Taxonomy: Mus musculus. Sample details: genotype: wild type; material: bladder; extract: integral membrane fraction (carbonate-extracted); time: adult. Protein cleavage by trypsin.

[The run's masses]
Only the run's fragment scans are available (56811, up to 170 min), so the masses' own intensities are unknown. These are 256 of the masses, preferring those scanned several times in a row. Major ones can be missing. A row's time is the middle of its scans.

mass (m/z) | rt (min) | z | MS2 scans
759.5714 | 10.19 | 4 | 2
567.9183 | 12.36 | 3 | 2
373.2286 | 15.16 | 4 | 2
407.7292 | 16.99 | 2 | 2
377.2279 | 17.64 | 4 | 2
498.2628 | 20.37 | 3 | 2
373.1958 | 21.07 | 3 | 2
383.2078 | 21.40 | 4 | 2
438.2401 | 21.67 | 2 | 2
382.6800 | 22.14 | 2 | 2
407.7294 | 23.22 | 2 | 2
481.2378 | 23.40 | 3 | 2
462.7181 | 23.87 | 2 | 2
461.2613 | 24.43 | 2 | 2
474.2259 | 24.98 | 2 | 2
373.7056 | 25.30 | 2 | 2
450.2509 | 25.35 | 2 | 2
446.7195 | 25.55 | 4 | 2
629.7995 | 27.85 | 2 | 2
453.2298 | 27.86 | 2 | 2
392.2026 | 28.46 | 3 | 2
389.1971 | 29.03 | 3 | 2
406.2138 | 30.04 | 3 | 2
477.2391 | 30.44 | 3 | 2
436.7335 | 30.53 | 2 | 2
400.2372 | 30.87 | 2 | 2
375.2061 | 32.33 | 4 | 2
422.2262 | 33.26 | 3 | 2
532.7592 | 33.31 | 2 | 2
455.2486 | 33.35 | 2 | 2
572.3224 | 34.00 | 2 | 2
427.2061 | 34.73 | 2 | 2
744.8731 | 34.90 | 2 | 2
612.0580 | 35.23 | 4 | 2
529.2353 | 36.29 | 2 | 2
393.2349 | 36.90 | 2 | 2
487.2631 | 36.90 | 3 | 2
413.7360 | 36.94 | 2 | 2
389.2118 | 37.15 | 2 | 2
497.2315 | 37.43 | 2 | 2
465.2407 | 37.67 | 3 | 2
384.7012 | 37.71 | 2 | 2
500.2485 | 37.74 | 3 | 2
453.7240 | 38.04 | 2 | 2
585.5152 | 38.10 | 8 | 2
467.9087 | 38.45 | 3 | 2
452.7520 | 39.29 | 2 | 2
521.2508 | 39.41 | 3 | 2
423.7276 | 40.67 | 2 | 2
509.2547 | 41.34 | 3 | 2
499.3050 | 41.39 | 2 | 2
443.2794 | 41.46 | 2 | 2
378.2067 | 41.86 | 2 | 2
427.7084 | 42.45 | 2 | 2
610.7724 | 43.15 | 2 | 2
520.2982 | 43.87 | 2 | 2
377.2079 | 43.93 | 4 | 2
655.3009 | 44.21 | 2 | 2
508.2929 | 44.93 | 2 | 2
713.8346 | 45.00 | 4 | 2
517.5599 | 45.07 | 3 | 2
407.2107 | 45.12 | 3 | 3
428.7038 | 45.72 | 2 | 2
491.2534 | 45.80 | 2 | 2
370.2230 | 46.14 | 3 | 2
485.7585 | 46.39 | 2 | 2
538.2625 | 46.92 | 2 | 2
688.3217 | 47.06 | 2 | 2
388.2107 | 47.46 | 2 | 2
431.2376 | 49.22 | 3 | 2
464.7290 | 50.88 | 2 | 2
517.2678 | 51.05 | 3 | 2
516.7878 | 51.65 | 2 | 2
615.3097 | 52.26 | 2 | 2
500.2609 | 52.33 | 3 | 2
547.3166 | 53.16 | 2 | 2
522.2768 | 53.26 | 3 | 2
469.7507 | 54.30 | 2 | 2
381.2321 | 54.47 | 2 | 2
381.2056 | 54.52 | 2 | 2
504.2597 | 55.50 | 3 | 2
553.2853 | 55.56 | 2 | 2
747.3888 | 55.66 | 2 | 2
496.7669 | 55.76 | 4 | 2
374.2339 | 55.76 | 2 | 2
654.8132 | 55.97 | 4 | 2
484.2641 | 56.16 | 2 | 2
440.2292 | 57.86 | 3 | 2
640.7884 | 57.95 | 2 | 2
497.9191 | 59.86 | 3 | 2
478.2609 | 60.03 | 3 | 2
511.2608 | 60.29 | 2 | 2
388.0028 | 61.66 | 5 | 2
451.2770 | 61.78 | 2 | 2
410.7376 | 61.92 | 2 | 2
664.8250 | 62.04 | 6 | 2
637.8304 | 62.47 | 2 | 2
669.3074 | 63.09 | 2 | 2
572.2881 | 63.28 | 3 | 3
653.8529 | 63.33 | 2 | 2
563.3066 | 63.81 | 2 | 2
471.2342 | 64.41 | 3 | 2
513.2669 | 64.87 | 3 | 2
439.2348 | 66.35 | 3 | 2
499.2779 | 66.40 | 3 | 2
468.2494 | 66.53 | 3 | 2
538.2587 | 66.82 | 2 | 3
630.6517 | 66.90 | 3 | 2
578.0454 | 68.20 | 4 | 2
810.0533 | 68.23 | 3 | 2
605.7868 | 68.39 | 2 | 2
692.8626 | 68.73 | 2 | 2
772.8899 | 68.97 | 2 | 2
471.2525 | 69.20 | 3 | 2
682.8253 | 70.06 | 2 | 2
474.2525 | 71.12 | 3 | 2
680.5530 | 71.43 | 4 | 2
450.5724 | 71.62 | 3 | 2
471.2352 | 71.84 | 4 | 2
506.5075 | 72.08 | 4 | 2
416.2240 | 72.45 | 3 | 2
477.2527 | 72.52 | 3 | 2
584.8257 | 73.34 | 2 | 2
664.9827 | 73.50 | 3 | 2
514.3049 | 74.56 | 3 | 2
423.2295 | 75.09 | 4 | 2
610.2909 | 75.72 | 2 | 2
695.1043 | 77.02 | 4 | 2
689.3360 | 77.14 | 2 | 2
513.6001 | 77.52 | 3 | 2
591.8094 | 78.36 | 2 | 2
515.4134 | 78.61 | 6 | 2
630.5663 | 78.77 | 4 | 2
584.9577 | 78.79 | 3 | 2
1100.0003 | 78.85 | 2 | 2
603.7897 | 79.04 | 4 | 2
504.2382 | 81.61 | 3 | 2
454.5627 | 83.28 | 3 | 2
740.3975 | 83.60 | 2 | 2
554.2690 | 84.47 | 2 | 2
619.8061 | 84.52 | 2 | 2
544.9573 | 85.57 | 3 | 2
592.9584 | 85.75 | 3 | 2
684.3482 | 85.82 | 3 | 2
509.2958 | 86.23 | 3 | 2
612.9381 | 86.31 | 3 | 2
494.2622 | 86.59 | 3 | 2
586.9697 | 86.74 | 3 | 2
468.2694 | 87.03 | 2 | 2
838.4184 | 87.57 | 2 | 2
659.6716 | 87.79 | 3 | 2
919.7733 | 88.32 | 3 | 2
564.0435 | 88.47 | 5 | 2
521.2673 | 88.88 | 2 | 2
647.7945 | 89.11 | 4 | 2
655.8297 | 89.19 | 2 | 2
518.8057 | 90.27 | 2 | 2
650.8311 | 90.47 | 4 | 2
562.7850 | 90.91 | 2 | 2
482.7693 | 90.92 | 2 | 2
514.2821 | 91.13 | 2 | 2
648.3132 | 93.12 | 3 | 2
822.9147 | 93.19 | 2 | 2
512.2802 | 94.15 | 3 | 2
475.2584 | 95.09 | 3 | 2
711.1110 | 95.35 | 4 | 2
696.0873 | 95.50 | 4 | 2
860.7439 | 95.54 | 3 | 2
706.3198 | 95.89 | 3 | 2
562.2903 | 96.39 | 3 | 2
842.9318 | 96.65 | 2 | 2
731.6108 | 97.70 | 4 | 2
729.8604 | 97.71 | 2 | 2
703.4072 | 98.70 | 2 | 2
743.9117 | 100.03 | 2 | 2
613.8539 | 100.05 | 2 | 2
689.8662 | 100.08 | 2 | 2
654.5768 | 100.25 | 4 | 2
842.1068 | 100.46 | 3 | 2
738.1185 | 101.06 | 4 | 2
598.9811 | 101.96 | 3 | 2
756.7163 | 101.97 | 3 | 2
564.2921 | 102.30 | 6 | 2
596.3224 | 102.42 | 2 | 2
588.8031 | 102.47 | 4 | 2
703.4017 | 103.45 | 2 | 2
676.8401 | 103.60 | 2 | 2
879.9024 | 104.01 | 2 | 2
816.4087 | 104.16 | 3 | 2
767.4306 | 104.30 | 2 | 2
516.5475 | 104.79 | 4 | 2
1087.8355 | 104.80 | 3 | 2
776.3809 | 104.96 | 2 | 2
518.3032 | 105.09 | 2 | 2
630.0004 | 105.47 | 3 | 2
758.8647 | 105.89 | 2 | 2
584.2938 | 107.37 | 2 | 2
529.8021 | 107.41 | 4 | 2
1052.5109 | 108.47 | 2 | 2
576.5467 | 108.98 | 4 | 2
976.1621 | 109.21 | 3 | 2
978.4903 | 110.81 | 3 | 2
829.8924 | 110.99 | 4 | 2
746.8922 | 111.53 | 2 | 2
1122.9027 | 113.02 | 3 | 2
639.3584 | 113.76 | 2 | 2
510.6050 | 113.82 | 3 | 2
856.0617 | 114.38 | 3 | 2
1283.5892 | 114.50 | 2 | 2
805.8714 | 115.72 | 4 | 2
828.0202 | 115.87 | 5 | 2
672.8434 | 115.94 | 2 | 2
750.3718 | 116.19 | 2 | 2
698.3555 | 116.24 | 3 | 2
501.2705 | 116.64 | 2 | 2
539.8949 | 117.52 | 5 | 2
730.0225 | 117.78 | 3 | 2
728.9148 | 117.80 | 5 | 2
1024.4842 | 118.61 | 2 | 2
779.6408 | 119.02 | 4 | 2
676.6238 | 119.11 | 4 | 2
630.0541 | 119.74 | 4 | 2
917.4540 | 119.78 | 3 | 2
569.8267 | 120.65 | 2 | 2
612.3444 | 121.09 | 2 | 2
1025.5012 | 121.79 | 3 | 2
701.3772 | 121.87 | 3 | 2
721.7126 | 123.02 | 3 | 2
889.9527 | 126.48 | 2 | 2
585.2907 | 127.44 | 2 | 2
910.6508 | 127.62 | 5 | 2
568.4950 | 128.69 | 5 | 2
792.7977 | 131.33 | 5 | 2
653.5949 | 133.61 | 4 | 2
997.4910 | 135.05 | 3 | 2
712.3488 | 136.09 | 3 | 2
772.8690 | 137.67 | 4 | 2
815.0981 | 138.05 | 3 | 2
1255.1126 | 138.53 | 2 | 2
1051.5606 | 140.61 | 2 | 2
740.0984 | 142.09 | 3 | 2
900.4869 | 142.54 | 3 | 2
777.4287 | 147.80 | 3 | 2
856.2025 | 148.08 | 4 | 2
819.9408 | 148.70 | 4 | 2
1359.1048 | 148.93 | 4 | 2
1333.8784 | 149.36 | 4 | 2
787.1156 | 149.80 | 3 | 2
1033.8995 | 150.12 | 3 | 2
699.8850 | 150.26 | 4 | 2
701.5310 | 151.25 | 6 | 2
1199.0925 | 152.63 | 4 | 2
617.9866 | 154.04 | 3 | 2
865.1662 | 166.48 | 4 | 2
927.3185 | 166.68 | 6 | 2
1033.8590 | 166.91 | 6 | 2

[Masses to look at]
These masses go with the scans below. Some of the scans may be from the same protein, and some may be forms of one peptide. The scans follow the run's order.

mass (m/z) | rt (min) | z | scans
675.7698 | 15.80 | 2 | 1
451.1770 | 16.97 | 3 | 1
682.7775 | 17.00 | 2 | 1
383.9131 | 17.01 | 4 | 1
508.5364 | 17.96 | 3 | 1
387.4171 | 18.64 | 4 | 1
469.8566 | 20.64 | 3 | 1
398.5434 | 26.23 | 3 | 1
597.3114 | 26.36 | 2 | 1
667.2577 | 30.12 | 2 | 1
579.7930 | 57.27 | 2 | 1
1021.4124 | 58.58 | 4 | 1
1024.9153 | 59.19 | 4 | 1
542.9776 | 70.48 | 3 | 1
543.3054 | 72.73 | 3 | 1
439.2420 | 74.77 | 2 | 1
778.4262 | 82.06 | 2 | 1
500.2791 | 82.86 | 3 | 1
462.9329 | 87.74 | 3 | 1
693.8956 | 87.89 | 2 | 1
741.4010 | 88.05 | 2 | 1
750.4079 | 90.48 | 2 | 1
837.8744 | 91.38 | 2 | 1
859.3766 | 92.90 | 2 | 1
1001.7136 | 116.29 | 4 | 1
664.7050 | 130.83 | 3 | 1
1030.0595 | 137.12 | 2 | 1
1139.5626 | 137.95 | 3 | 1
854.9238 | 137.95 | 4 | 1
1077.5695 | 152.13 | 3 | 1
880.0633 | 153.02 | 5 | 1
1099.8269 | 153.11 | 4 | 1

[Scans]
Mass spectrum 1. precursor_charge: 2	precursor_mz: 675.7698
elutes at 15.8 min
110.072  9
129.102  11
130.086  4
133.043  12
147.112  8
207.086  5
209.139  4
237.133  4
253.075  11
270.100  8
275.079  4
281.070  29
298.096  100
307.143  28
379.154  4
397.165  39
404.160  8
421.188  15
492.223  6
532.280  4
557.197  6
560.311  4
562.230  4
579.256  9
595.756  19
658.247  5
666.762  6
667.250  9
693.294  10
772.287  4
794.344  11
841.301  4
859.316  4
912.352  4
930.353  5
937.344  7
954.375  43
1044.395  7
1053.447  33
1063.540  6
Best match: C(cam)HVC(cam)TNSANC(cam)K 0.99
Assignments: 110.072 [imm H] | 129.102 [y1-H2O] | 130.086 [y1-NH3] | 133.043 [a1] | 147.112 [y1] | 209.139 [internal-HV-CO] | 237.133 [internal-HV] | 270.100 [a2] | 275.079 [internal-NC(cam)] | 298.096 [b2] | 307.143 [y2] | 379.154 [b3-H2O] | 397.165 [b3] | 404.160 [y3-NH3] | 421.188 [y3] | 492.223 [y4] | 557.197 [b4] | 562.230 [y5-NH3] | 579.256 [y5] | 595.756 [y10++] | 658.247 [b5] | 666.762 [parent-H2O++] | 667.250 [parent-NH3++] | 693.294 [y6] | 772.287 [b6] | 794.344 [y7] | 841.301 [b7-H2O] | 859.316 [b7] | 912.352 [b8-H2O] | 930.353 [b8] | 937.344 [y8-NH3] | 954.375 [y8] | 1044.395 [b9] | 1053.447 [y9]

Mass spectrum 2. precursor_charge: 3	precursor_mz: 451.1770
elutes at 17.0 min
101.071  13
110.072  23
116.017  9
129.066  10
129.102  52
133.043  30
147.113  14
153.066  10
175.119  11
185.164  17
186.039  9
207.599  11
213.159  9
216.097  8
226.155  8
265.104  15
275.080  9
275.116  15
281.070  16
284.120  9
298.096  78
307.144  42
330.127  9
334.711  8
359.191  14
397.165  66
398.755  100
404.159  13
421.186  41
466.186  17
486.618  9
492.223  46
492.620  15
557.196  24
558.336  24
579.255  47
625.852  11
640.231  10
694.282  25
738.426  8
Against scan 1, this peptide measures about 0.98 Da heavier. The peaks in common include that scan's b2, b3, b4, y1, y2, y3, y4 and y5. Shifted by that mass: that scan's y6 to 694.282.
Best match: C(cam)HVC(cam)TN(deam)SANC(cam)K 0.99
Assignments: 110.072 [imm H] | 129.102 [y1-H2O] | 133.043 [a1] | 147.113 [y1] | 275.080 [internal-NC(cam)] | 298.096 [b2] | 307.144 [y2] | 397.165 [b3] | 404.159 [y3-NH3] | 421.186 [y3] | 492.223 [y4] | 557.196 [b4] | 579.255 [y5] | 640.231 [b5-H2O] | 694.282 [y6]

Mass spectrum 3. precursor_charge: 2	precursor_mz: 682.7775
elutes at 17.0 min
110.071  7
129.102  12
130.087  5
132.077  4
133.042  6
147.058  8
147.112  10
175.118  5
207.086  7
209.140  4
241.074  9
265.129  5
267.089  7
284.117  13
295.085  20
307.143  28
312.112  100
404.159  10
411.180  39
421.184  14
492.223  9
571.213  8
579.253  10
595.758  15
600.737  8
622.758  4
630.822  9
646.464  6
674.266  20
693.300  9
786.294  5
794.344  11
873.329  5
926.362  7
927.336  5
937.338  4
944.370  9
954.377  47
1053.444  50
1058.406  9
Against scan 1, the neutral mass is about 14.02 Da heavier. Recurring here: that scan's y3, y4, y5, y6, y7, y8, y9 and y10++. Shifted by that mass: scan 1's b2 to 312.112, b3 to 411.180, b4 to 571.213, b6 to 786.294, b7 to 873.329.
Best match: C(pam)HVC(cam)TNSANC(cam)K 0.90
Assignments: 110.071 [imm H] | 129.102 [y1-H2O] | 130.087 [y1-NH3] | 133.042 [imm C(cam)] | 147.058 [a1] | 147.112 [y1] | 284.117 [a2] | 307.143 [y2] | 312.112 [b2] | 404.159 [y3-NH3] | 411.180 [b3] | 421.184 [y3] | 492.223 [y4] | 571.213 [b4] | 579.253 [y5] | 595.758 [y10++] | 674.266 [parent-NH3++] | 693.300 [y6] | 786.294 [b6] | 794.344 [y7] | 873.329 [b7] | 926.362 [b8-H2O] | 927.336 [b8-NH3] | 937.338 [y8-NH3] | 944.370 [b8] | 954.377 [y8] | 1053.444 [y9] | 1058.406 [b9]

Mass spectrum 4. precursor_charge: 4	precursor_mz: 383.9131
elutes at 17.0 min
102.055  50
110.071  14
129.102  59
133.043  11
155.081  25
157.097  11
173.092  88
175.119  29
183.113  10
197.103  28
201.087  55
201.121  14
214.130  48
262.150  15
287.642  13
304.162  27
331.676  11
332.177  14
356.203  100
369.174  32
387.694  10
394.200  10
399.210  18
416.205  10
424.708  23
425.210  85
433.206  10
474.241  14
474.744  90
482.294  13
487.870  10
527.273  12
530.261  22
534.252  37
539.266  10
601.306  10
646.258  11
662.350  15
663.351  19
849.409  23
Best match: AC(cam)RDVDEC(cam)QHSR 0.90
Assignments: 102.055 [imm E] | 110.071 [imm H] | 133.043 [imm C(cam)] | 175.119 [y1] | 262.150 [y2] | 399.210 [y3] | 487.870 [y11+++] | 527.273 [y4]

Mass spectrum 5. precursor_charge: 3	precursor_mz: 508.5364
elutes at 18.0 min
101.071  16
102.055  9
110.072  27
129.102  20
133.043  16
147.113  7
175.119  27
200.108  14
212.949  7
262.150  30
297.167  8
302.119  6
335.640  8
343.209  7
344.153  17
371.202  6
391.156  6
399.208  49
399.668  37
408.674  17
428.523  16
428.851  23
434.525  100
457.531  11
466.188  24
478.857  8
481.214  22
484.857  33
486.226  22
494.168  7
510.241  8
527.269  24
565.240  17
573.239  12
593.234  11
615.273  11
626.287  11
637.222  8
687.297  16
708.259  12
Compared with scan 4, this peptide measures about 9.04 Da lighter. Recurring here: scan 4's y1, y2, y3 and y4. Shifted by that mass, divided by the ion's charge: scan 4's y11+++ to 484.857.
Best match: AC(triox)RDVDEC(cam)QHSR 0.85 / anything else 0.15
Assignments: 101.071 [imm Q] | 102.055 [imm E] | 110.072 [imm H] | 133.043 [imm C(cam)] | 175.119 [y1] | 200.108 [y3++] | 262.150 [y2] | 335.640 [y5-NH3++] | 344.153 [y5++] | 371.202 [internal-RDV] | 399.208 [y3] | 399.668 [y6-H2O++] | 408.674 [y6++] | 434.525 [y10+++] | 466.188 [y7++] | 484.857 [y11+++] | 494.168 [b4] | 510.241 [y4-NH3] | 527.269 [y4] | 565.240 [a5] | 573.239 [y9++] | 593.234 [b5] | 687.297 [y5] | 708.259 [b6]

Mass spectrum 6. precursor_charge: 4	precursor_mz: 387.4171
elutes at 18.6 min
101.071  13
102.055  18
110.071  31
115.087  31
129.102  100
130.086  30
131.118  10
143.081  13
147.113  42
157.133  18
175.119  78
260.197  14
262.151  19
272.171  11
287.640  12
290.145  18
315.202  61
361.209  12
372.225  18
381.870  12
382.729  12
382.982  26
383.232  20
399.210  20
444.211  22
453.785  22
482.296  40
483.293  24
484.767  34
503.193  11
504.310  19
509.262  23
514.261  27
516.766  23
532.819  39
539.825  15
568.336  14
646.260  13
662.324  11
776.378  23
Best match: AC(cam)RDVDEC(pam)QHSR 0.35 / anything else 0.65
Assignments: 101.071 [imm Q] | 102.055 [imm E] | 110.071 [imm H] | 175.119 [y1] | 262.151 [y2] | 399.210 [y3] | 503.193 [b4] | 509.262 [y4-H2O]

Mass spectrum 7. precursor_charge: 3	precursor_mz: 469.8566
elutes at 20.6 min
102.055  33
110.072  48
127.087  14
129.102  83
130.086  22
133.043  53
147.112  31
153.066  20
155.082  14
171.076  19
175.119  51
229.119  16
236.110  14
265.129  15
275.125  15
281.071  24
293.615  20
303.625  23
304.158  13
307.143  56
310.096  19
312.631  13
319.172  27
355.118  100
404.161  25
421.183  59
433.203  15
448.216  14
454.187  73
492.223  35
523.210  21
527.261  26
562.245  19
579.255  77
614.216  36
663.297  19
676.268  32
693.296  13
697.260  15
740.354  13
Relative to scan 1, the neutral mass is about 57.02 Da heavier. Shared peaks include that scan's y1, y2, y3, y4, y5 and y6. Shifted by that mass: that scan's b2 to 355.118, b3 to 454.187, b4 to 614.216.
Best match: (cam)-C(cam)HVC(cam)TNSANC(cam)K 0.55 / C(cam)H(cam)VC(cam)TNSANC(cam)K 0.20 / anything else 0.25
The fragments leave the site open.
Assignments (first sequence): 110.072 [imm H] | 129.102 [y1-H2O] | 130.086 [y1-NH3] | 133.043 [imm C(cam)] | 147.112 [y1] | 307.143 [y2] | 355.118 [b2] | 404.161 [y3-NH3] | 421.183 [y3] | 454.187 [b3] | 492.223 [y4] | 579.255 [y5] | 614.216 [b4] | 676.268 [y6-NH3] | 693.296 [y6] | 697.260 [b5-H2O]

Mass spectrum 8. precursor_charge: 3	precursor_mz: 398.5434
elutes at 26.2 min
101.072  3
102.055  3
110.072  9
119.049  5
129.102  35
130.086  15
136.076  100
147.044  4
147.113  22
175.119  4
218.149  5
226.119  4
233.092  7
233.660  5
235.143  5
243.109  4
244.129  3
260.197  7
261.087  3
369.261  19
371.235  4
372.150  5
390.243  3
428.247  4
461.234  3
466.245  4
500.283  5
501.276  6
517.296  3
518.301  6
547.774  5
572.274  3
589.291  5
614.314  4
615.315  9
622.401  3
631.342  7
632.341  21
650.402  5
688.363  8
Best match: VYDKVQNEAK 0.99
Assignments: 101.072 [imm Q] | 102.055 [imm E] | 129.102 [y1-H2O] | 130.086 [y1-NH3] | 136.076 [imm Y] | 147.113 [y1] | 218.149 [y2] | 235.143 [a2] | 243.109 [internal-QN] | 244.129 [internal-DK] | 372.150 [internal-QNE] | 461.234 [y4] | 466.245 [y8++] | 547.774 [y9++] | 589.291 [y5] | 688.363 [y6]

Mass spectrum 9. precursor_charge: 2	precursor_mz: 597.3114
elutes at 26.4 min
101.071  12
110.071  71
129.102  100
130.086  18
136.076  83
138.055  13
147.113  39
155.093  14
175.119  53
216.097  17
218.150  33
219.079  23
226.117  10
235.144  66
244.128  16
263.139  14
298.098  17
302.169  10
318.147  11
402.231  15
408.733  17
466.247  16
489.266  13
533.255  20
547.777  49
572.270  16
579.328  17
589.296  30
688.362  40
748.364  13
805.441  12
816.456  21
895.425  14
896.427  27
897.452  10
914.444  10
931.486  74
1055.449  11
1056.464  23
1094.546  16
The same neutral mass as scan 8, at another charge and at about the same time. The peaks in common include that scan's y1, y2, y5, y6, y8++ and y9++.
Best match: VYDKVQNEAK 0.99
Assignments: 101.071 [imm Q] | 129.102 [y1-H2O] | 130.086 [y1-NH3] | 136.076 [imm Y] | 147.113 [y1] | 218.150 [y2] | 235.144 [a2] | 244.128 [internal-DK] | 263.139 [b2] | 408.733 [y7++] | 466.247 [y8++] | 547.777 [y9++] | 572.270 [y5-NH3] | 589.296 [y5] | 688.362 [y6] | 816.456 [y7] | 931.486 [y8] | 1094.546 [y9]

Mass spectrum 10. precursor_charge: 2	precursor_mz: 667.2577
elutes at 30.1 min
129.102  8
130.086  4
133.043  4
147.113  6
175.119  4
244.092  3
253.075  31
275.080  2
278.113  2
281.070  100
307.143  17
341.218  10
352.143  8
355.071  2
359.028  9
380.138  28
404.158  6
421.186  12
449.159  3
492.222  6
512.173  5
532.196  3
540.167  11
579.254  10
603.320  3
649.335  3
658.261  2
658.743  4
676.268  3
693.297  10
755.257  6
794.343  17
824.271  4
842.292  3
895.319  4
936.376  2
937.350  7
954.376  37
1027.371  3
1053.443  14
Compared with scan 1, the neutral mass is about 17.02 Da lighter. Recurring here: that scan's y2, y3, y4, y5, y6, y7, y8 and y9. Shifted by that mass: that scan's b2 to 281.070, b3 to 380.138, b4 to 540.167, b6 to 755.257, b7 to 842.292.
Best match: C(pyrocam)HVC(cam)TNSANC(cam)K 0.75 / anything else 0.25
Assignments: 129.102 [y1-H2O] | 130.086 [y1-NH3] | 133.043 [imm C(cam)] | 147.113 [y1] | 253.075 [a2] | 275.080 [internal-NC(cam)] | 281.070 [b2] | 307.143 [y2] | 352.143 [a3] | 380.138 [b3] | 404.158 [y3-NH3] | 421.186 [y3] | 492.222 [y4] | 512.173 [a4] | 540.167 [b4] | 579.254 [y5] | 658.743 [parent-NH3++] | 676.268 [y6-NH3] | 693.297 [y6] | 755.257 [b6] | 794.343 [y7] | 842.292 [b7] | 895.319 [b8-H2O] | 937.350 [y8-NH3] | 954.376 [y8] | 1027.371 [b9] | 1053.443 [y9]

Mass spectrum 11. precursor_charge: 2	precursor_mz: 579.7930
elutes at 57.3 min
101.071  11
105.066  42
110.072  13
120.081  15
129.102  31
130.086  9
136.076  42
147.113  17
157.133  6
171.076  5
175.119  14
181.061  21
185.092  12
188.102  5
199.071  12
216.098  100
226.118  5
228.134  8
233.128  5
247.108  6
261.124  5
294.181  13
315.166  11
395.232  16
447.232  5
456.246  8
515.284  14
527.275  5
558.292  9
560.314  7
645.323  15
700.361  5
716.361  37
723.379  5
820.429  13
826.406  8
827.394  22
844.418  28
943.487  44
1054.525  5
Best match: SQVQASYTFK 0.99
Assignments: 101.071 [imm Q] | 120.081 [imm F] | 129.102 [y1-H2O] | 130.086 [y1-NH3] | 136.076 [imm Y] | 147.113 [y1] | 188.102 [a2] | 199.071 [b2-NH3] | 216.098 [b2] | 228.134 [internal-QV] | 294.181 [y2] | 315.166 [b3] | 395.232 [y3] | 527.275 [y9-H2O++] | 558.292 [y4] | 645.323 [y5] | 716.361 [y6] | 826.406 [y7-H2O] | 827.394 [y7-NH3] | 844.418 [y7] | 943.487 [y8] | 1054.525 [y9-NH3]

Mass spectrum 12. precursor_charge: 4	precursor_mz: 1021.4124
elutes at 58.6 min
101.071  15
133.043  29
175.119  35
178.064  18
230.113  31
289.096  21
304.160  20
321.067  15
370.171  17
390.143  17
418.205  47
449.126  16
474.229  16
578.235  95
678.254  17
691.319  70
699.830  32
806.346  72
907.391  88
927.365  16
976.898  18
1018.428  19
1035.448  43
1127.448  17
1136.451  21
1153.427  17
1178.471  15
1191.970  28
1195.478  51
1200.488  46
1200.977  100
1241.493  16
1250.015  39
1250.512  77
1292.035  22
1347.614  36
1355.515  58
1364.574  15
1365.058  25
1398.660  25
Best match: KEC(cam)ANSC(cam)TSDYSQQGHVSSGSEVTQC(cam)C(cam)QTDLC(cam)NER 0.90
Assignments: 101.071 [imm Q] | 133.043 [imm C(cam)] | 175.119 [y1] | 230.113 [internal-TQ] | 289.096 [internal-QC(cam)] | 304.160 [y2] | 321.067 [internal-C(cam)C(cam)] | 390.143 [internal-TQC(cam)] | 418.205 [y3] | 449.126 [internal-QC(cam)C(cam)] | 578.235 [y4] | 678.254 [y10++] | 691.319 [y5] | 806.346 [y6] | 907.391 [y7] | 927.365 [b16++] | 976.898 [b17++] | 1018.428 [y8-NH3] | 1035.448 [y8] | 1127.448 [b21-NH3++] | 1153.427 [b10] | 1178.471 [y9-NH3] | 1191.970 [b22-NH3++] | 1195.478 [y9] | 1200.488 [b22++] | 1241.493 [b23-NH3++] | 1250.015 [b23++] | 1250.512 [b23++ isotope] | 1292.035 [b24-NH3++] | 1355.515 [y10] | 1364.574 [b25++]

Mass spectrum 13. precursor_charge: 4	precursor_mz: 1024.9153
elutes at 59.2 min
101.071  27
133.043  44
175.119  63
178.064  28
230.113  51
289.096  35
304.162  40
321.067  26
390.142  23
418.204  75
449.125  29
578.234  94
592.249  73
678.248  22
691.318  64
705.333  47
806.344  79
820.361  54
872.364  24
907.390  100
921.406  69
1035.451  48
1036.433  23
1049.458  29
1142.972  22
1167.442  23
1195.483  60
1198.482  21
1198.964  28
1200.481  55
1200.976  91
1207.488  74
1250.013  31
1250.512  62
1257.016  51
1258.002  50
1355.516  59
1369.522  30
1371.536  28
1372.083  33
Best match: no confident match

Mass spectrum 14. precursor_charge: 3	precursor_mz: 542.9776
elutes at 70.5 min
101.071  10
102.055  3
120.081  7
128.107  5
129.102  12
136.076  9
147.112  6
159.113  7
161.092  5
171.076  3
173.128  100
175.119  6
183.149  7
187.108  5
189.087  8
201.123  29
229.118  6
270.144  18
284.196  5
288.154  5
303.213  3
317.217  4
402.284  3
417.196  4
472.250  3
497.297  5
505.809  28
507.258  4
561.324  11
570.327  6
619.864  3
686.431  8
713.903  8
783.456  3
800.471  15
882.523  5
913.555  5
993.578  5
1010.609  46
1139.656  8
Best match: TVTSVEPLNGNLVRK 0.95
Assignments: 102.055 [imm E] | 129.102 [y1-H2O] | 147.112 [y1] | 159.113 [internal-SV-CO] | 161.092 [internal-TS-CO] | 171.076 [internal-TS-H2O] | 173.128 [a2] | 187.108 [internal-SV] | 189.087 [internal-TS] | 201.123 [b2] | 229.118 [internal-VE] | 270.144 [internal-VTS-H2O] | 288.154 [internal-VTS] | 303.213 [y2] | 402.284 [y3] | 417.196 [internal-TSVE] | 497.297 [y9-NH3++] | 505.809 [y9++] | 561.324 [y10-H2O++] | 570.327 [y10++] | 619.864 [y11++] | 686.431 [y6] | 713.903 [y13++] | 783.456 [y7-NH3] | 800.471 [y7] | 913.555 [y8] | 993.578 [y9-NH3] | 1010.609 [y9] | 1139.656 [y10]

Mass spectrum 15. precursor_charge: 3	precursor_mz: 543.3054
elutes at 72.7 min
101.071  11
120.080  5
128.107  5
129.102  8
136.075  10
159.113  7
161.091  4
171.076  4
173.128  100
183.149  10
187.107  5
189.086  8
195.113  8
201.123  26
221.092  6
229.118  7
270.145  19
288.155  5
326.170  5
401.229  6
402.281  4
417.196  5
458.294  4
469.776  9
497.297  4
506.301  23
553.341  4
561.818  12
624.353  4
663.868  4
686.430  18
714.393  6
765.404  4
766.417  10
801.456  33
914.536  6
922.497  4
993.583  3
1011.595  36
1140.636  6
Against scan 14, the neutral mass is about 0.98 Da heavier. The peaks in common include scan 14's b2, y3 and y6. Shifted by that mass, divided by the ion's charge: scan 14's y7 to 801.456, y8 to 914.536, y9 to 1011.595, y9++ to 506.301, y10 to 1140.636.
Best match: TVTSVEPLN(deam)GNLVRK 0.99
Assignments: 129.102 [y1-H2O] | 159.113 [internal-SV-CO] | 161.091 [internal-TS-CO] | 171.076 [internal-TS-H2O] | 173.128 [a2] | 187.107 [internal-SV] | 189.086 [internal-TS] | 201.123 [b2] | 229.118 [internal-VE] | 270.145 [internal-VTS-H2O] | 288.155 [internal-VTS] | 326.170 [internal-VEP] | 401.229 [y7++] | 402.281 [y3] | 417.196 [internal-TSVE] | 506.301 [y9++] | 561.818 [y10-H2O++] | 663.868 [y12++] | 686.430 [y6] | 714.393 [y13++] | 801.456 [y7] | 914.536 [y8] | 1011.595 [y9] | 1140.636 [y10]

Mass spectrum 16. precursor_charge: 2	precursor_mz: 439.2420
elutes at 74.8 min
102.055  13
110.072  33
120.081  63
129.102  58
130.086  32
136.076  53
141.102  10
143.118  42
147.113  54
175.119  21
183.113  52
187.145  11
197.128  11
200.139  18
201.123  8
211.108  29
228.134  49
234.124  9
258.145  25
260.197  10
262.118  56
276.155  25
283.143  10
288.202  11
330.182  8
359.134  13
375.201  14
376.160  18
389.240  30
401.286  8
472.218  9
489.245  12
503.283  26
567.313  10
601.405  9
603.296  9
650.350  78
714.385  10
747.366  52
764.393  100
Best match: LNFNLEK 0.99
Assignments: 102.055 [imm E] | 120.081 [imm F] | 129.102 [y1-H2O] | 130.086 [y1-NH3] | 147.113 [y1] | 200.139 [a2] | 211.108 [b2-NH3] | 228.134 [b2] | 234.124 [internal-NF-CO] | 258.145 [y2-H2O] | 262.118 [internal-NF] | 276.155 [y2] | 375.201 [b3] | 376.160 [internal-NFN] | 389.240 [y3] | 472.218 [b4-NH3] | 489.245 [b4] | 503.283 [y4] | 650.350 [y5] | 747.366 [y6-NH3] | 764.393 [y6]

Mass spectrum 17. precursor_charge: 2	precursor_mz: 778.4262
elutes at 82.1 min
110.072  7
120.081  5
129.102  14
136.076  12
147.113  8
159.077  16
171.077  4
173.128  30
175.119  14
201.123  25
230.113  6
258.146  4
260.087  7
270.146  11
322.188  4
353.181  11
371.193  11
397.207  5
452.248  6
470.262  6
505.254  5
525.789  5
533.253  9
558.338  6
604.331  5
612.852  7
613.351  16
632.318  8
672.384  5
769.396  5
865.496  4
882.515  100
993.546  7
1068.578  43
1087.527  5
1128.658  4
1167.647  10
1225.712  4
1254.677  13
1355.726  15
Best match: TVTSVE(cam)PLNGNLVR 0.90
Assignments: 173.128 [a2] | 175.119 [y1] | 201.123 [b2] | 371.193 [b4-H2O] | 397.207 [internal-E(cam)PL] | 470.262 [b5-H2O] | 525.789 [y9-H2O++] | 558.338 [y5] | 672.384 [y6] | 865.496 [y8-NH3] | 882.515 [y8] | 1068.578 [y9] | 1167.647 [y10] | 1254.677 [y11] | 1355.726 [y12]

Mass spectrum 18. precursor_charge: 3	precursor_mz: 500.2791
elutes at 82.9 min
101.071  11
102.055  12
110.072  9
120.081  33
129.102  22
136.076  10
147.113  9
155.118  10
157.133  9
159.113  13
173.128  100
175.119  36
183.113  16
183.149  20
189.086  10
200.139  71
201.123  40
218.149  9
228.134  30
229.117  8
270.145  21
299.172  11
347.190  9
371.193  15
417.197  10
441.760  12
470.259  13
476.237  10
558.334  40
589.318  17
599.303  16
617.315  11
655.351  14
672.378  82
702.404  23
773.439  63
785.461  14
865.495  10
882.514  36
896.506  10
Compared with scan 17, the neutral mass is about 57.02 Da lighter. Shared peaks include that scan's b2, y1, y5, y6 and y8.
Best match: TVTSVEPLNGNLVR 0.90
Assignments: 102.055 [imm E] | 173.128 [a2] | 175.119 [y1] | 183.113 [b2-H2O] | 189.086 [internal-TS] | 200.139 [internal-LN-CO] | 201.123 [b2] | 228.134 [internal-LN] | 229.117 [internal-VE] | 371.193 [b4-H2O] | 417.197 [internal-TSVE] | 441.760 [y8++] | 470.259 [b5-H2O] | 558.334 [y5] | 589.318 [a6] | 599.303 [b6-H2O] | 617.315 [b6] | 655.351 [y6-NH3] | 672.378 [y6] | 785.461 [y7] | 865.495 [y8-NH3] | 882.514 [y8]

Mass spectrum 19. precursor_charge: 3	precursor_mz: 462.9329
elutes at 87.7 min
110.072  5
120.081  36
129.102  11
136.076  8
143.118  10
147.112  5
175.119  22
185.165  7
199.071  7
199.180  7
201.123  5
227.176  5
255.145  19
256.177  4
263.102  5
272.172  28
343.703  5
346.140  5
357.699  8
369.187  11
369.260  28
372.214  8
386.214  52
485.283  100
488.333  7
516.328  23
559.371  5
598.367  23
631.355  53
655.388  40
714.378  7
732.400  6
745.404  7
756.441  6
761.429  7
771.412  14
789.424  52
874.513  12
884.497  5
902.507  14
Best match: RVLFDTGLVNPR 0.99
Assignments: 120.081 [b2-NH3++] | 175.119 [y1] | 255.145 [y2-NH3] | 256.177 [b2] | 263.102 [internal-FD] | 272.172 [y2] | 357.699 [b6-H2O++] | 369.187 [y3-NH3] | 369.260 [b3] | 386.214 [y3] | 485.283 [y4] | 488.333 [a4] | 516.328 [b4] | 598.367 [y5] | 631.355 [b5] | 655.388 [y6] | 732.400 [b6] | 756.441 [y7] | 761.429 [a7] | 771.412 [b7-H2O] | 789.424 [b7] | 874.513 [a8] | 884.497 [b8-H2O] | 902.507 [b8]

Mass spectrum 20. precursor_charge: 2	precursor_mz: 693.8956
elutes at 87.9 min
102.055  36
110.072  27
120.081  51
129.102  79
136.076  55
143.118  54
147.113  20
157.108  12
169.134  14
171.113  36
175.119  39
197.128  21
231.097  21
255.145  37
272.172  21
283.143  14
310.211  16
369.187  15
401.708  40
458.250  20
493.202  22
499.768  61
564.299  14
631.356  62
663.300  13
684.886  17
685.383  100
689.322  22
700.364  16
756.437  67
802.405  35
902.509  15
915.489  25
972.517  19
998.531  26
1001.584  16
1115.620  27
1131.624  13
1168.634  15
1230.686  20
Same neutral mass as scan 19, in a different charge state and at about the same time. The peaks in common include that scan's b5, b8, y1, y2 and y7.
Best match: RVLFDTGLVNPR 0.99
Assignments: 120.081 [imm F] | 143.118 [internal-GL-CO] | 157.108 [y1-H2O] | 171.113 [internal-GL] | 175.119 [y1] | 255.145 [y2-NH3] | 272.172 [y2] | 369.187 [y3-NH3] | 631.356 [b5] | 684.886 [parent-H2O++] | 685.383 [parent-NH3++] | 756.437 [y7] | 902.509 [b8] | 1001.584 [b9] | 1115.620 [b10] | 1131.624 [y10] | 1230.686 [y11]

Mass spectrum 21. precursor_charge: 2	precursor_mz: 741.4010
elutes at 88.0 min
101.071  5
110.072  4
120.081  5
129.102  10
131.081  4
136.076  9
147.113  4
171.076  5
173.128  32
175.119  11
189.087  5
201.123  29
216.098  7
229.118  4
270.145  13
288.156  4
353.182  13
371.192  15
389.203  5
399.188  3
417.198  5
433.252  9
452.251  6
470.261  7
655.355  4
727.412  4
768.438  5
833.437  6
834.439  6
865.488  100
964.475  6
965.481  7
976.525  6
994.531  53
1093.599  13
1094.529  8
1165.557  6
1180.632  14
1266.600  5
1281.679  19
Best match: TVTSVEPLN(-nh3)GNLVR 0.35 / TVTSVEPLNGN(-nh3)LVR 0.35 / anything else 0.30
The fragments leave the site open.
Assignments (first sequence): 171.076 [internal-TS-H2O] | 173.128 [a2] | 175.119 [y1] | 189.087 [internal-TS] | 201.123 [b2] | 229.118 [internal-VE] | 270.145 [internal-VTS-H2O] | 288.156 [internal-VTS] | 371.192 [b4-H2O] | 389.203 [b4] | 417.198 [internal-TSVE] | 433.252 [y8++] | 470.261 [b5-H2O] | 655.355 [y6] | 768.438 [y7] | 865.488 [y8] | 976.525 [y9-H2O] | 994.531 [y9] | 1093.599 [y10] | 1180.632 [y11] | 1281.679 [y12]

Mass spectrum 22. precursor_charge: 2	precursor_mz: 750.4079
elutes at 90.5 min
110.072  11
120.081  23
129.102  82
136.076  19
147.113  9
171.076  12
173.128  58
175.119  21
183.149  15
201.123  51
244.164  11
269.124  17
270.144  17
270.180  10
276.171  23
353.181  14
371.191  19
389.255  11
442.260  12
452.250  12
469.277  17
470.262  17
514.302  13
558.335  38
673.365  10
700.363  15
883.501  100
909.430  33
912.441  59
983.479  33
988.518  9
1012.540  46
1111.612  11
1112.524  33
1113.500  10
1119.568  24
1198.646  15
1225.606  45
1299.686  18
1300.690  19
Relative to scan 18, this peptide measures about 0.99 Da heavier. Recurring here: scan 18's b2, y1 and y5. Moved by the same mass: scan 18's y6 to 673.365, y8 to 883.501.
Best match: TVTSVEPLN(deam)GNLVR 0.99
Assignments: 173.128 [a2] | 175.119 [y1] | 201.123 [b2] | 371.191 [b4-H2O] | 470.262 [b5-H2O] | 558.335 [y5] | 673.365 [y6] | 883.501 [y8] | 1012.540 [y9] | 1111.612 [y10] | 1198.646 [y11] | 1299.686 [y12] | 1300.690 [y12 isotope]

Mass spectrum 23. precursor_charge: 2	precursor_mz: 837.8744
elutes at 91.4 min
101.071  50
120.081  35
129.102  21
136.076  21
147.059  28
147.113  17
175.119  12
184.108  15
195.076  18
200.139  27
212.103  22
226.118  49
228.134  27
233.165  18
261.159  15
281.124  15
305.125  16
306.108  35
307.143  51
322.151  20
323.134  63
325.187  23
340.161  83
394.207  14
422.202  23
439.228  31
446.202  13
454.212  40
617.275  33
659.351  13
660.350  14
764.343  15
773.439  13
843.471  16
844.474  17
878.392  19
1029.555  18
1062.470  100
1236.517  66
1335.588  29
Best match: NPQVC(pam)PSNFYFC(cam)K 0.90
Assignments: 101.071 [imm Q] | 120.081 [imm F] | 129.102 [y1-H2O] | 136.076 [imm Y] | 147.113 [y1] | 184.108 [a2] | 195.076 [b2-NH3] | 200.139 [internal-QV-CO] | 212.103 [b2] | 226.118 [internal-PQ] | 228.134 [internal-QV] | 307.143 [y2] | 322.151 [b3-H2O] | 323.134 [b3-NH3] | 325.187 [internal-PQV] | 340.161 [b3] | 422.202 [b4-NH3] | 439.228 [b4] | 446.202 [internal-PSNF] | 454.212 [y3] | 617.275 [y4] | 764.343 [y5] | 878.392 [y6] | 1062.470 [y8] | 1236.517 [y9] | 1335.588 [y10]

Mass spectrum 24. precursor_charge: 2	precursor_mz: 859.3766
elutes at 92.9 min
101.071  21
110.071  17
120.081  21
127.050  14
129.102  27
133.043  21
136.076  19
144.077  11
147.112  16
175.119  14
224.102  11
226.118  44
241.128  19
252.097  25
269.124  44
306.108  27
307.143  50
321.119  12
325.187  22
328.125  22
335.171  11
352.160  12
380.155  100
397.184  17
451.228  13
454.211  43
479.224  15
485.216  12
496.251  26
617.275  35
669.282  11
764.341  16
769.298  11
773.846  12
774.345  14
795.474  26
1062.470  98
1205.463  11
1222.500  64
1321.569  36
Best match: unknown

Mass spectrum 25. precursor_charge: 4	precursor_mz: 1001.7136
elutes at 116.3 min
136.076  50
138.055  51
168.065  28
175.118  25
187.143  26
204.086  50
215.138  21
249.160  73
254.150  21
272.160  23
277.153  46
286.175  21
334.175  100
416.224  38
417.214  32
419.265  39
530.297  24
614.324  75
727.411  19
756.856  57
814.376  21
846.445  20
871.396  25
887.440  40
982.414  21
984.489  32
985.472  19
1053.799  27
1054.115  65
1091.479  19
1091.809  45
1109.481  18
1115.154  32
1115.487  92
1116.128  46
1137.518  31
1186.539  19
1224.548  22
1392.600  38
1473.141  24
Best match: LYGITIALSQC(cam)PQGHNYC(cam)SVNN(deam)GGC(cam)THLC(cam)LPTPGSR 0.85 / anything else 0.15
Assignments: 136.076 [imm Y] | 175.118 [y1] | 187.143 [internal-IT-CO] | 215.138 [internal-IT] | 249.160 [a2] | 254.150 [internal-GIT-H2O] | 272.160 [internal-GIT] | 277.153 [b2] | 286.175 [internal-TIA] | 334.175 [b3] | 416.224 [y4] | 530.297 [b5-H2O] | 614.324 [y6] | 727.411 [y7] | 756.856 [y14++] | 814.376 [y15++] | 871.396 [y16++] | 887.440 [y8] | 1053.799 [y28+++] | 1091.479 [y29+++] | 1091.809 [y29+++ isotope] | 1115.154 [y30+++] | 1115.487 [y30+++ isotope] | 1186.539 [y32+++] | 1392.600 [y25++]

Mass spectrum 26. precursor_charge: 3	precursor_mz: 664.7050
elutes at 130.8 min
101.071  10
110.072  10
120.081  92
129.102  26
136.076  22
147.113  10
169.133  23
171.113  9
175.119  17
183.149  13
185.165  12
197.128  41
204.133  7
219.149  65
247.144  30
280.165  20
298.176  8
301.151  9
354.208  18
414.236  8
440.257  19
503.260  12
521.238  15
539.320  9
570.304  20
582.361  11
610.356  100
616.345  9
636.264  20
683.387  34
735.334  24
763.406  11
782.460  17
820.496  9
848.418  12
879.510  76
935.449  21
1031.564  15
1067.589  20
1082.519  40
Best match: (cam)-LMITGAAPISTPVLTFFR 0.35 / anything else 0.65
Assignments: 120.081 [imm F] | 171.113 [b1] | 175.119 [y1] | 280.165 [internal-PIS-H2O] | 298.176 [internal-PIS] | 301.151 [internal-TGAA] | 440.257 [y7++] | 570.304 [y4] | 683.387 [y5] | 782.460 [y6] | 879.510 [y7] | 1067.589 [y9]

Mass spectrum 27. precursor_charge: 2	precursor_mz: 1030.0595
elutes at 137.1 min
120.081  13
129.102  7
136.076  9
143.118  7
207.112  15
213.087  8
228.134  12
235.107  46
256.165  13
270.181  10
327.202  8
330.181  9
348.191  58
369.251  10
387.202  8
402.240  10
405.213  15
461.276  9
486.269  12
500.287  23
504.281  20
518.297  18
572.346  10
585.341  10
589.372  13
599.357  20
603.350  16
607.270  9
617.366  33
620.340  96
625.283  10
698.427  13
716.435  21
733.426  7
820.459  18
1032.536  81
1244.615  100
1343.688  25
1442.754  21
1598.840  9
Best match: SFLIGVVVPDPDSLPSFAAK 0.99
Assignments: 120.081 [imm F] | 129.102 [y1-H2O] | 207.112 [a2] | 213.087 [internal-PD] | 235.107 [b2] | 256.165 [internal-GVV] | 270.181 [internal-IGV] | 330.181 [b3-H2O] | 348.191 [b3] | 369.251 [internal-IGVV] | 461.276 [b4] | 500.287 [b5-H2O] | 518.297 [b5] | 589.372 [a6] | 599.357 [b6-H2O] | 617.366 [b6] | 620.340 [y6] | 625.283 [internal-PDPDSL] | 698.427 [b7-H2O] | 716.435 [b7] | 733.426 [y7] | 820.459 [y8] | 1032.536 [y10] | 1244.615 [y12] | 1343.688 [y13] | 1442.754 [y14] | 1598.840 [y16]

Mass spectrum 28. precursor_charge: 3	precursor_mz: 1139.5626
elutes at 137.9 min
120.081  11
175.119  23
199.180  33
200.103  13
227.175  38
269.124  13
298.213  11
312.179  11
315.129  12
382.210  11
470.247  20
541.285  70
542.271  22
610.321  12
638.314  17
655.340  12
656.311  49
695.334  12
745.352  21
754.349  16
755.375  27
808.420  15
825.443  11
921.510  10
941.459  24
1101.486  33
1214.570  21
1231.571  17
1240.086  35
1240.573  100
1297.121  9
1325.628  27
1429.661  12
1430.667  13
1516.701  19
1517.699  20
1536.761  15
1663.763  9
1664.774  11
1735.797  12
Best match: ILAQDNLGLPNGLTFDAFSSQLC(cam)WVDAGTHR 0.99
Assignments: 120.081 [imm F] | 175.119 [y1] | 199.180 [a2] | 200.103 [internal-AQ] | 227.175 [b2] | 269.124 [internal-PNG] | 298.213 [b3] | 312.179 [y2] | 315.129 [internal-AQD] | 382.210 [internal-GLPN] | 470.247 [y4] | 541.285 [y5] | 638.314 [b6-NH3] | 655.340 [b6] | 656.311 [y6] | 755.375 [y7] | 808.420 [b8-NH3] | 825.443 [b8] | 921.510 [b9-NH3] | 941.459 [y8] | 1101.486 [y9] | 1214.570 [y10] | 1231.571 [y22-NH3++] | 1240.086 [y22++] | 1429.661 [y12] | 1430.667 [y12 isotope] | 1516.701 [y13] | 1517.699 [y13 isotope] | 1663.763 [y14] | 1664.774 [y14 isotope]

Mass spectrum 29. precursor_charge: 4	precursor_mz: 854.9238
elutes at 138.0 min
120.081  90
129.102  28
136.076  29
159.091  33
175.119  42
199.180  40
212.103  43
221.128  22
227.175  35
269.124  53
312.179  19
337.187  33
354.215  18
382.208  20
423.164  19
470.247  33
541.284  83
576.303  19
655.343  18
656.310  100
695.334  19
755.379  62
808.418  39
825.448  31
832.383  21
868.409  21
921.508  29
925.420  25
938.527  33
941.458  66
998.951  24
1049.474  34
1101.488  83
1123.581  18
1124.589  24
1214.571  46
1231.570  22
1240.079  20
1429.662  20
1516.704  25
The same neutral mass as scan 28, at another charge and at about the same time. The peaks in common include scan 28's y6, y7, y8, y9, y10, y12, y13 and y22++.
Best match: ILAQDNLGLPNGLTFDAFSSQLC(cam)WVDAGTHR 0.99
Assignments: 120.081 [imm F] | 159.091 [imm W] | 175.119 [y1] | 199.180 [a2] | 212.103 [internal-PN] | 227.175 [b2] | 269.124 [internal-PNG] | 312.179 [y2] | 382.208 [internal-GLPN] | 470.247 [y4] | 541.284 [y5] | 655.343 [b6] | 656.310 [y6] | 755.379 [y7] | 808.418 [b8-NH3] | 825.448 [b8] | 832.383 [y14++] | 921.508 [b9-NH3] | 925.420 [y16++] | 938.527 [b9] | 941.458 [y8] | 998.951 [y17++] | 1049.474 [y18++] | 1101.488 [y9] | 1214.571 [y10] | 1231.570 [y22-NH3++] | 1240.079 [y22++] | 1429.662 [y12] | 1516.704 [y13]

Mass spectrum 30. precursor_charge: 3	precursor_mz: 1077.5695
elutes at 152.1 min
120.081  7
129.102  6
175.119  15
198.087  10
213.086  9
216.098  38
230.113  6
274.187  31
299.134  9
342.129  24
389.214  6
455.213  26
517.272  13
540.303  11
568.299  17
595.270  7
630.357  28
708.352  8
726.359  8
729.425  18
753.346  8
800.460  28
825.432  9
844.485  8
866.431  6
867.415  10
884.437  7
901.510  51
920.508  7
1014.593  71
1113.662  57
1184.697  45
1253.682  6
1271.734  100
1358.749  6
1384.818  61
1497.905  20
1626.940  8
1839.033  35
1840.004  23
Best match: LPSATDMQSRC(cam)SILSPELALPTGSRALTTR as its M+1 isotope 0.30 / anything else 0.70
Assignments: 175.119 [y1]

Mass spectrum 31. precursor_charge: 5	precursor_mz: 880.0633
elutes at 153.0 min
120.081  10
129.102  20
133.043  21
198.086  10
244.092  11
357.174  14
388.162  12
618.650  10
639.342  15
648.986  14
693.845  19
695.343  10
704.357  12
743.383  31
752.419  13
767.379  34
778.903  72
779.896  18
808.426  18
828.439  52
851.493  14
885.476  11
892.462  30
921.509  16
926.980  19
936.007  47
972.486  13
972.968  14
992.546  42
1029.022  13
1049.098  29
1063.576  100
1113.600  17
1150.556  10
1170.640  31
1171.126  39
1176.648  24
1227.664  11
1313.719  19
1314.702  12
Best match: KLEDFAKPENVDVAVQC(cam)LNELITNTLQHIPDVLTYLSR 0.99
Assignments: 120.081 [imm F] | 133.043 [imm C(cam)] | 244.092 [internal-EN] | 357.174 [internal-LNE] | 388.162 [internal-VQC(cam)] | 639.342 [y5] | 693.845 [b12++] | 704.357 [b6] | 743.383 [b13++] | 752.419 [y6] | 767.379 [b20+++] | 778.903 [b14++] | 828.439 [b15++] | 851.493 [y7] | 885.476 [y15++] | 892.462 [b16++] | 936.007 [y16++] | 972.486 [b17++] | 992.546 [y17++] | 1029.022 [b18++] | 1049.098 [y18++] | 1063.576 [y9] | 1113.600 [y19++] | 1150.556 [b20++] | 1170.640 [y20++] | 1176.648 [y10] | 1313.719 [y11]

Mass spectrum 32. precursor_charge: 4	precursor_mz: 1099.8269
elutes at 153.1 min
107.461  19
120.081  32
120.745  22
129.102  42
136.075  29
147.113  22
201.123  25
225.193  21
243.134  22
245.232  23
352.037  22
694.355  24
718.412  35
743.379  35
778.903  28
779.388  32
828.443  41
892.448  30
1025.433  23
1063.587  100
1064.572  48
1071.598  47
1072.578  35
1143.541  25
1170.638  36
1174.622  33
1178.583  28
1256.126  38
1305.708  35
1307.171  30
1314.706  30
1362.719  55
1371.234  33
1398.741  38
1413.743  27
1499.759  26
The same neutral mass as scan 31, at another charge and at about the same time. The peaks in common include scan 31's b13++, b14++, b15++, b16++, y9 and y20++.
Best match: KLEDFAKPENVDVAVQC(cam)LNELITNTLQHIPDVLTYLSR 0.60 / anything else 0.40
Assignments: 120.081 [imm F] | 136.075 [imm Y] | 743.379 [b13++] | 778.903 [b14++] | 828.443 [b15++] | 892.448 [b16++] | 1063.587 [y9] | 1170.638 [y20++] | 1307.171 [y22++] | 1362.719 [y23-NH3++] | 1371.234 [y23++]

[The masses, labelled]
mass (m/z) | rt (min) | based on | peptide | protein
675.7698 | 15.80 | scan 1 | C(cam)HVC(cam)TNSANC(cam)K | Ly6d
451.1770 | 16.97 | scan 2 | C(cam)HVC(cam)TN(deam)SANC(cam)K | Ly6d
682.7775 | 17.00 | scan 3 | C(pam)HVC(cam)TNSANC(cam)K | Ly6d
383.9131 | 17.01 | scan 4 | AC(cam)RDVDEC(cam)QHSR | Nid1
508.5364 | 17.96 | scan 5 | AC(triox)RDVDEC(cam)QHSR | Nid1
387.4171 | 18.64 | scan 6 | AC(cam)RDVDEC(pam)QHSR (only a guess) | Nid1, if the peptide is right
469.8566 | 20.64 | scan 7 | (cam)-C(cam)HVC(cam)TNSANC(cam)K (uncertain) | Ly6d, if the peptide is right
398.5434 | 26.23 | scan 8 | VYDKVQNEAK | Acsl5
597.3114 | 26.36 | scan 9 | VYDKVQNEAK | Acsl5
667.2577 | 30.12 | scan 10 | C(pyrocam)HVC(cam)TNSANC(cam)K (uncertain) | Ly6d, if the peptide is right
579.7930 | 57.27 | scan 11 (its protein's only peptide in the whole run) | SQVQASYTFK | Fcgr2 (or a close relative) (rests on one peptide)
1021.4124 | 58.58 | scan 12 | KEC(cam)ANSC(cam)TSDYSQQGHVSSGSEVTQC(cam)C(cam)QTDLC(cam)NER | Ly6d
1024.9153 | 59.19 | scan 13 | not assigned | -
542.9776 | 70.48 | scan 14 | TVTSVEPLNGNLVRK | Ly6d
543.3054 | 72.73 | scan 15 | TVTSVEPLN(deam)GNLVRK | Ly6d
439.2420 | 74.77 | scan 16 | LNFNLEK | Mcur1
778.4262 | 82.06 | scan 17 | TVTSVE(cam)PLNGNLVR | Ly6d
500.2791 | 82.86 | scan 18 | TVTSVEPLNGNLVR | Ly6d
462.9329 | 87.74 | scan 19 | RVLFDTGLVNPR | Nid1
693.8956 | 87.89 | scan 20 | RVLFDTGLVNPR | Nid1
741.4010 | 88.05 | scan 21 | TVTSVEPLN(-nh3)GNLVR (only a guess) | Ly6d, if the peptide is right
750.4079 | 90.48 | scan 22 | TVTSVEPLN(deam)GNLVR | Ly6d
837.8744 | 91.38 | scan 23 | NPQVC(pam)PSNFYFC(cam)K | Ly6d
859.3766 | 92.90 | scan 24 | not assigned | -
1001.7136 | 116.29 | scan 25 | LYGITIALSQC(cam)PQGHNYC(cam)SVNN(deam)GGC(cam)THLC(cam)LPTPGSR | Nid1
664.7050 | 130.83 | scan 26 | (cam)-LMITGAAPISTPVLTFFR (only a guess) | Acsl5, if the peptide is right
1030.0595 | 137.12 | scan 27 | SFLIGVVVPDPDSLPSFAAK | Acsl5
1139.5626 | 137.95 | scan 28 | ILAQDNLGLPNGLTFDAFSSQLC(cam)WVDAGTHR | Nid1
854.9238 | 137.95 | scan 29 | ILAQDNLGLPNGLTFDAFSSQLC(cam)WVDAGTHR | Nid1
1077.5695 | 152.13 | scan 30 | LPSATDMQSRC(cam)SILSPELALPTGSRALTTR as its M+1 isotope (only a guess) | -
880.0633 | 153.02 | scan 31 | KLEDFAKPENVDVAVQC(cam)LNELITNTLQHIPDVLTYLSR | Fdft1
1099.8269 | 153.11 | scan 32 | KLEDFAKPENVDVAVQC(cam)LNELITNTLQHIPDVLTYLSR (uncertain) | Fdft1, if the peptide is right

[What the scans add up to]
- Scans 1, 2, 3, 12, 14, 15, 17, 18, 22 and 23: 5 peptides of Lymphocyte antigen 6D (Ly6d, P35459). These scans cover residues 23-95 of its 127 residues. Scans 7, 10 and 21 may belong here too.
- Scans 4, 5, 19, 20, 25, 28 and 29: 4 peptides of Nidogen-1 (Nid1, P10493). These scans cover residues 797-808, 1054-1065, 1100-1130 and 1193-1228 of its 1245 residues. Scan 6 may belong here too.
- Scans 8, 9 and 27: 2 peptides of Long-chain-fatty-acid--CoA ligase 5 (Acsl5, Q8JZR0). These scans cover residues 358-367 and 580-599 of its 683 residues. Scan 26 may belong here too.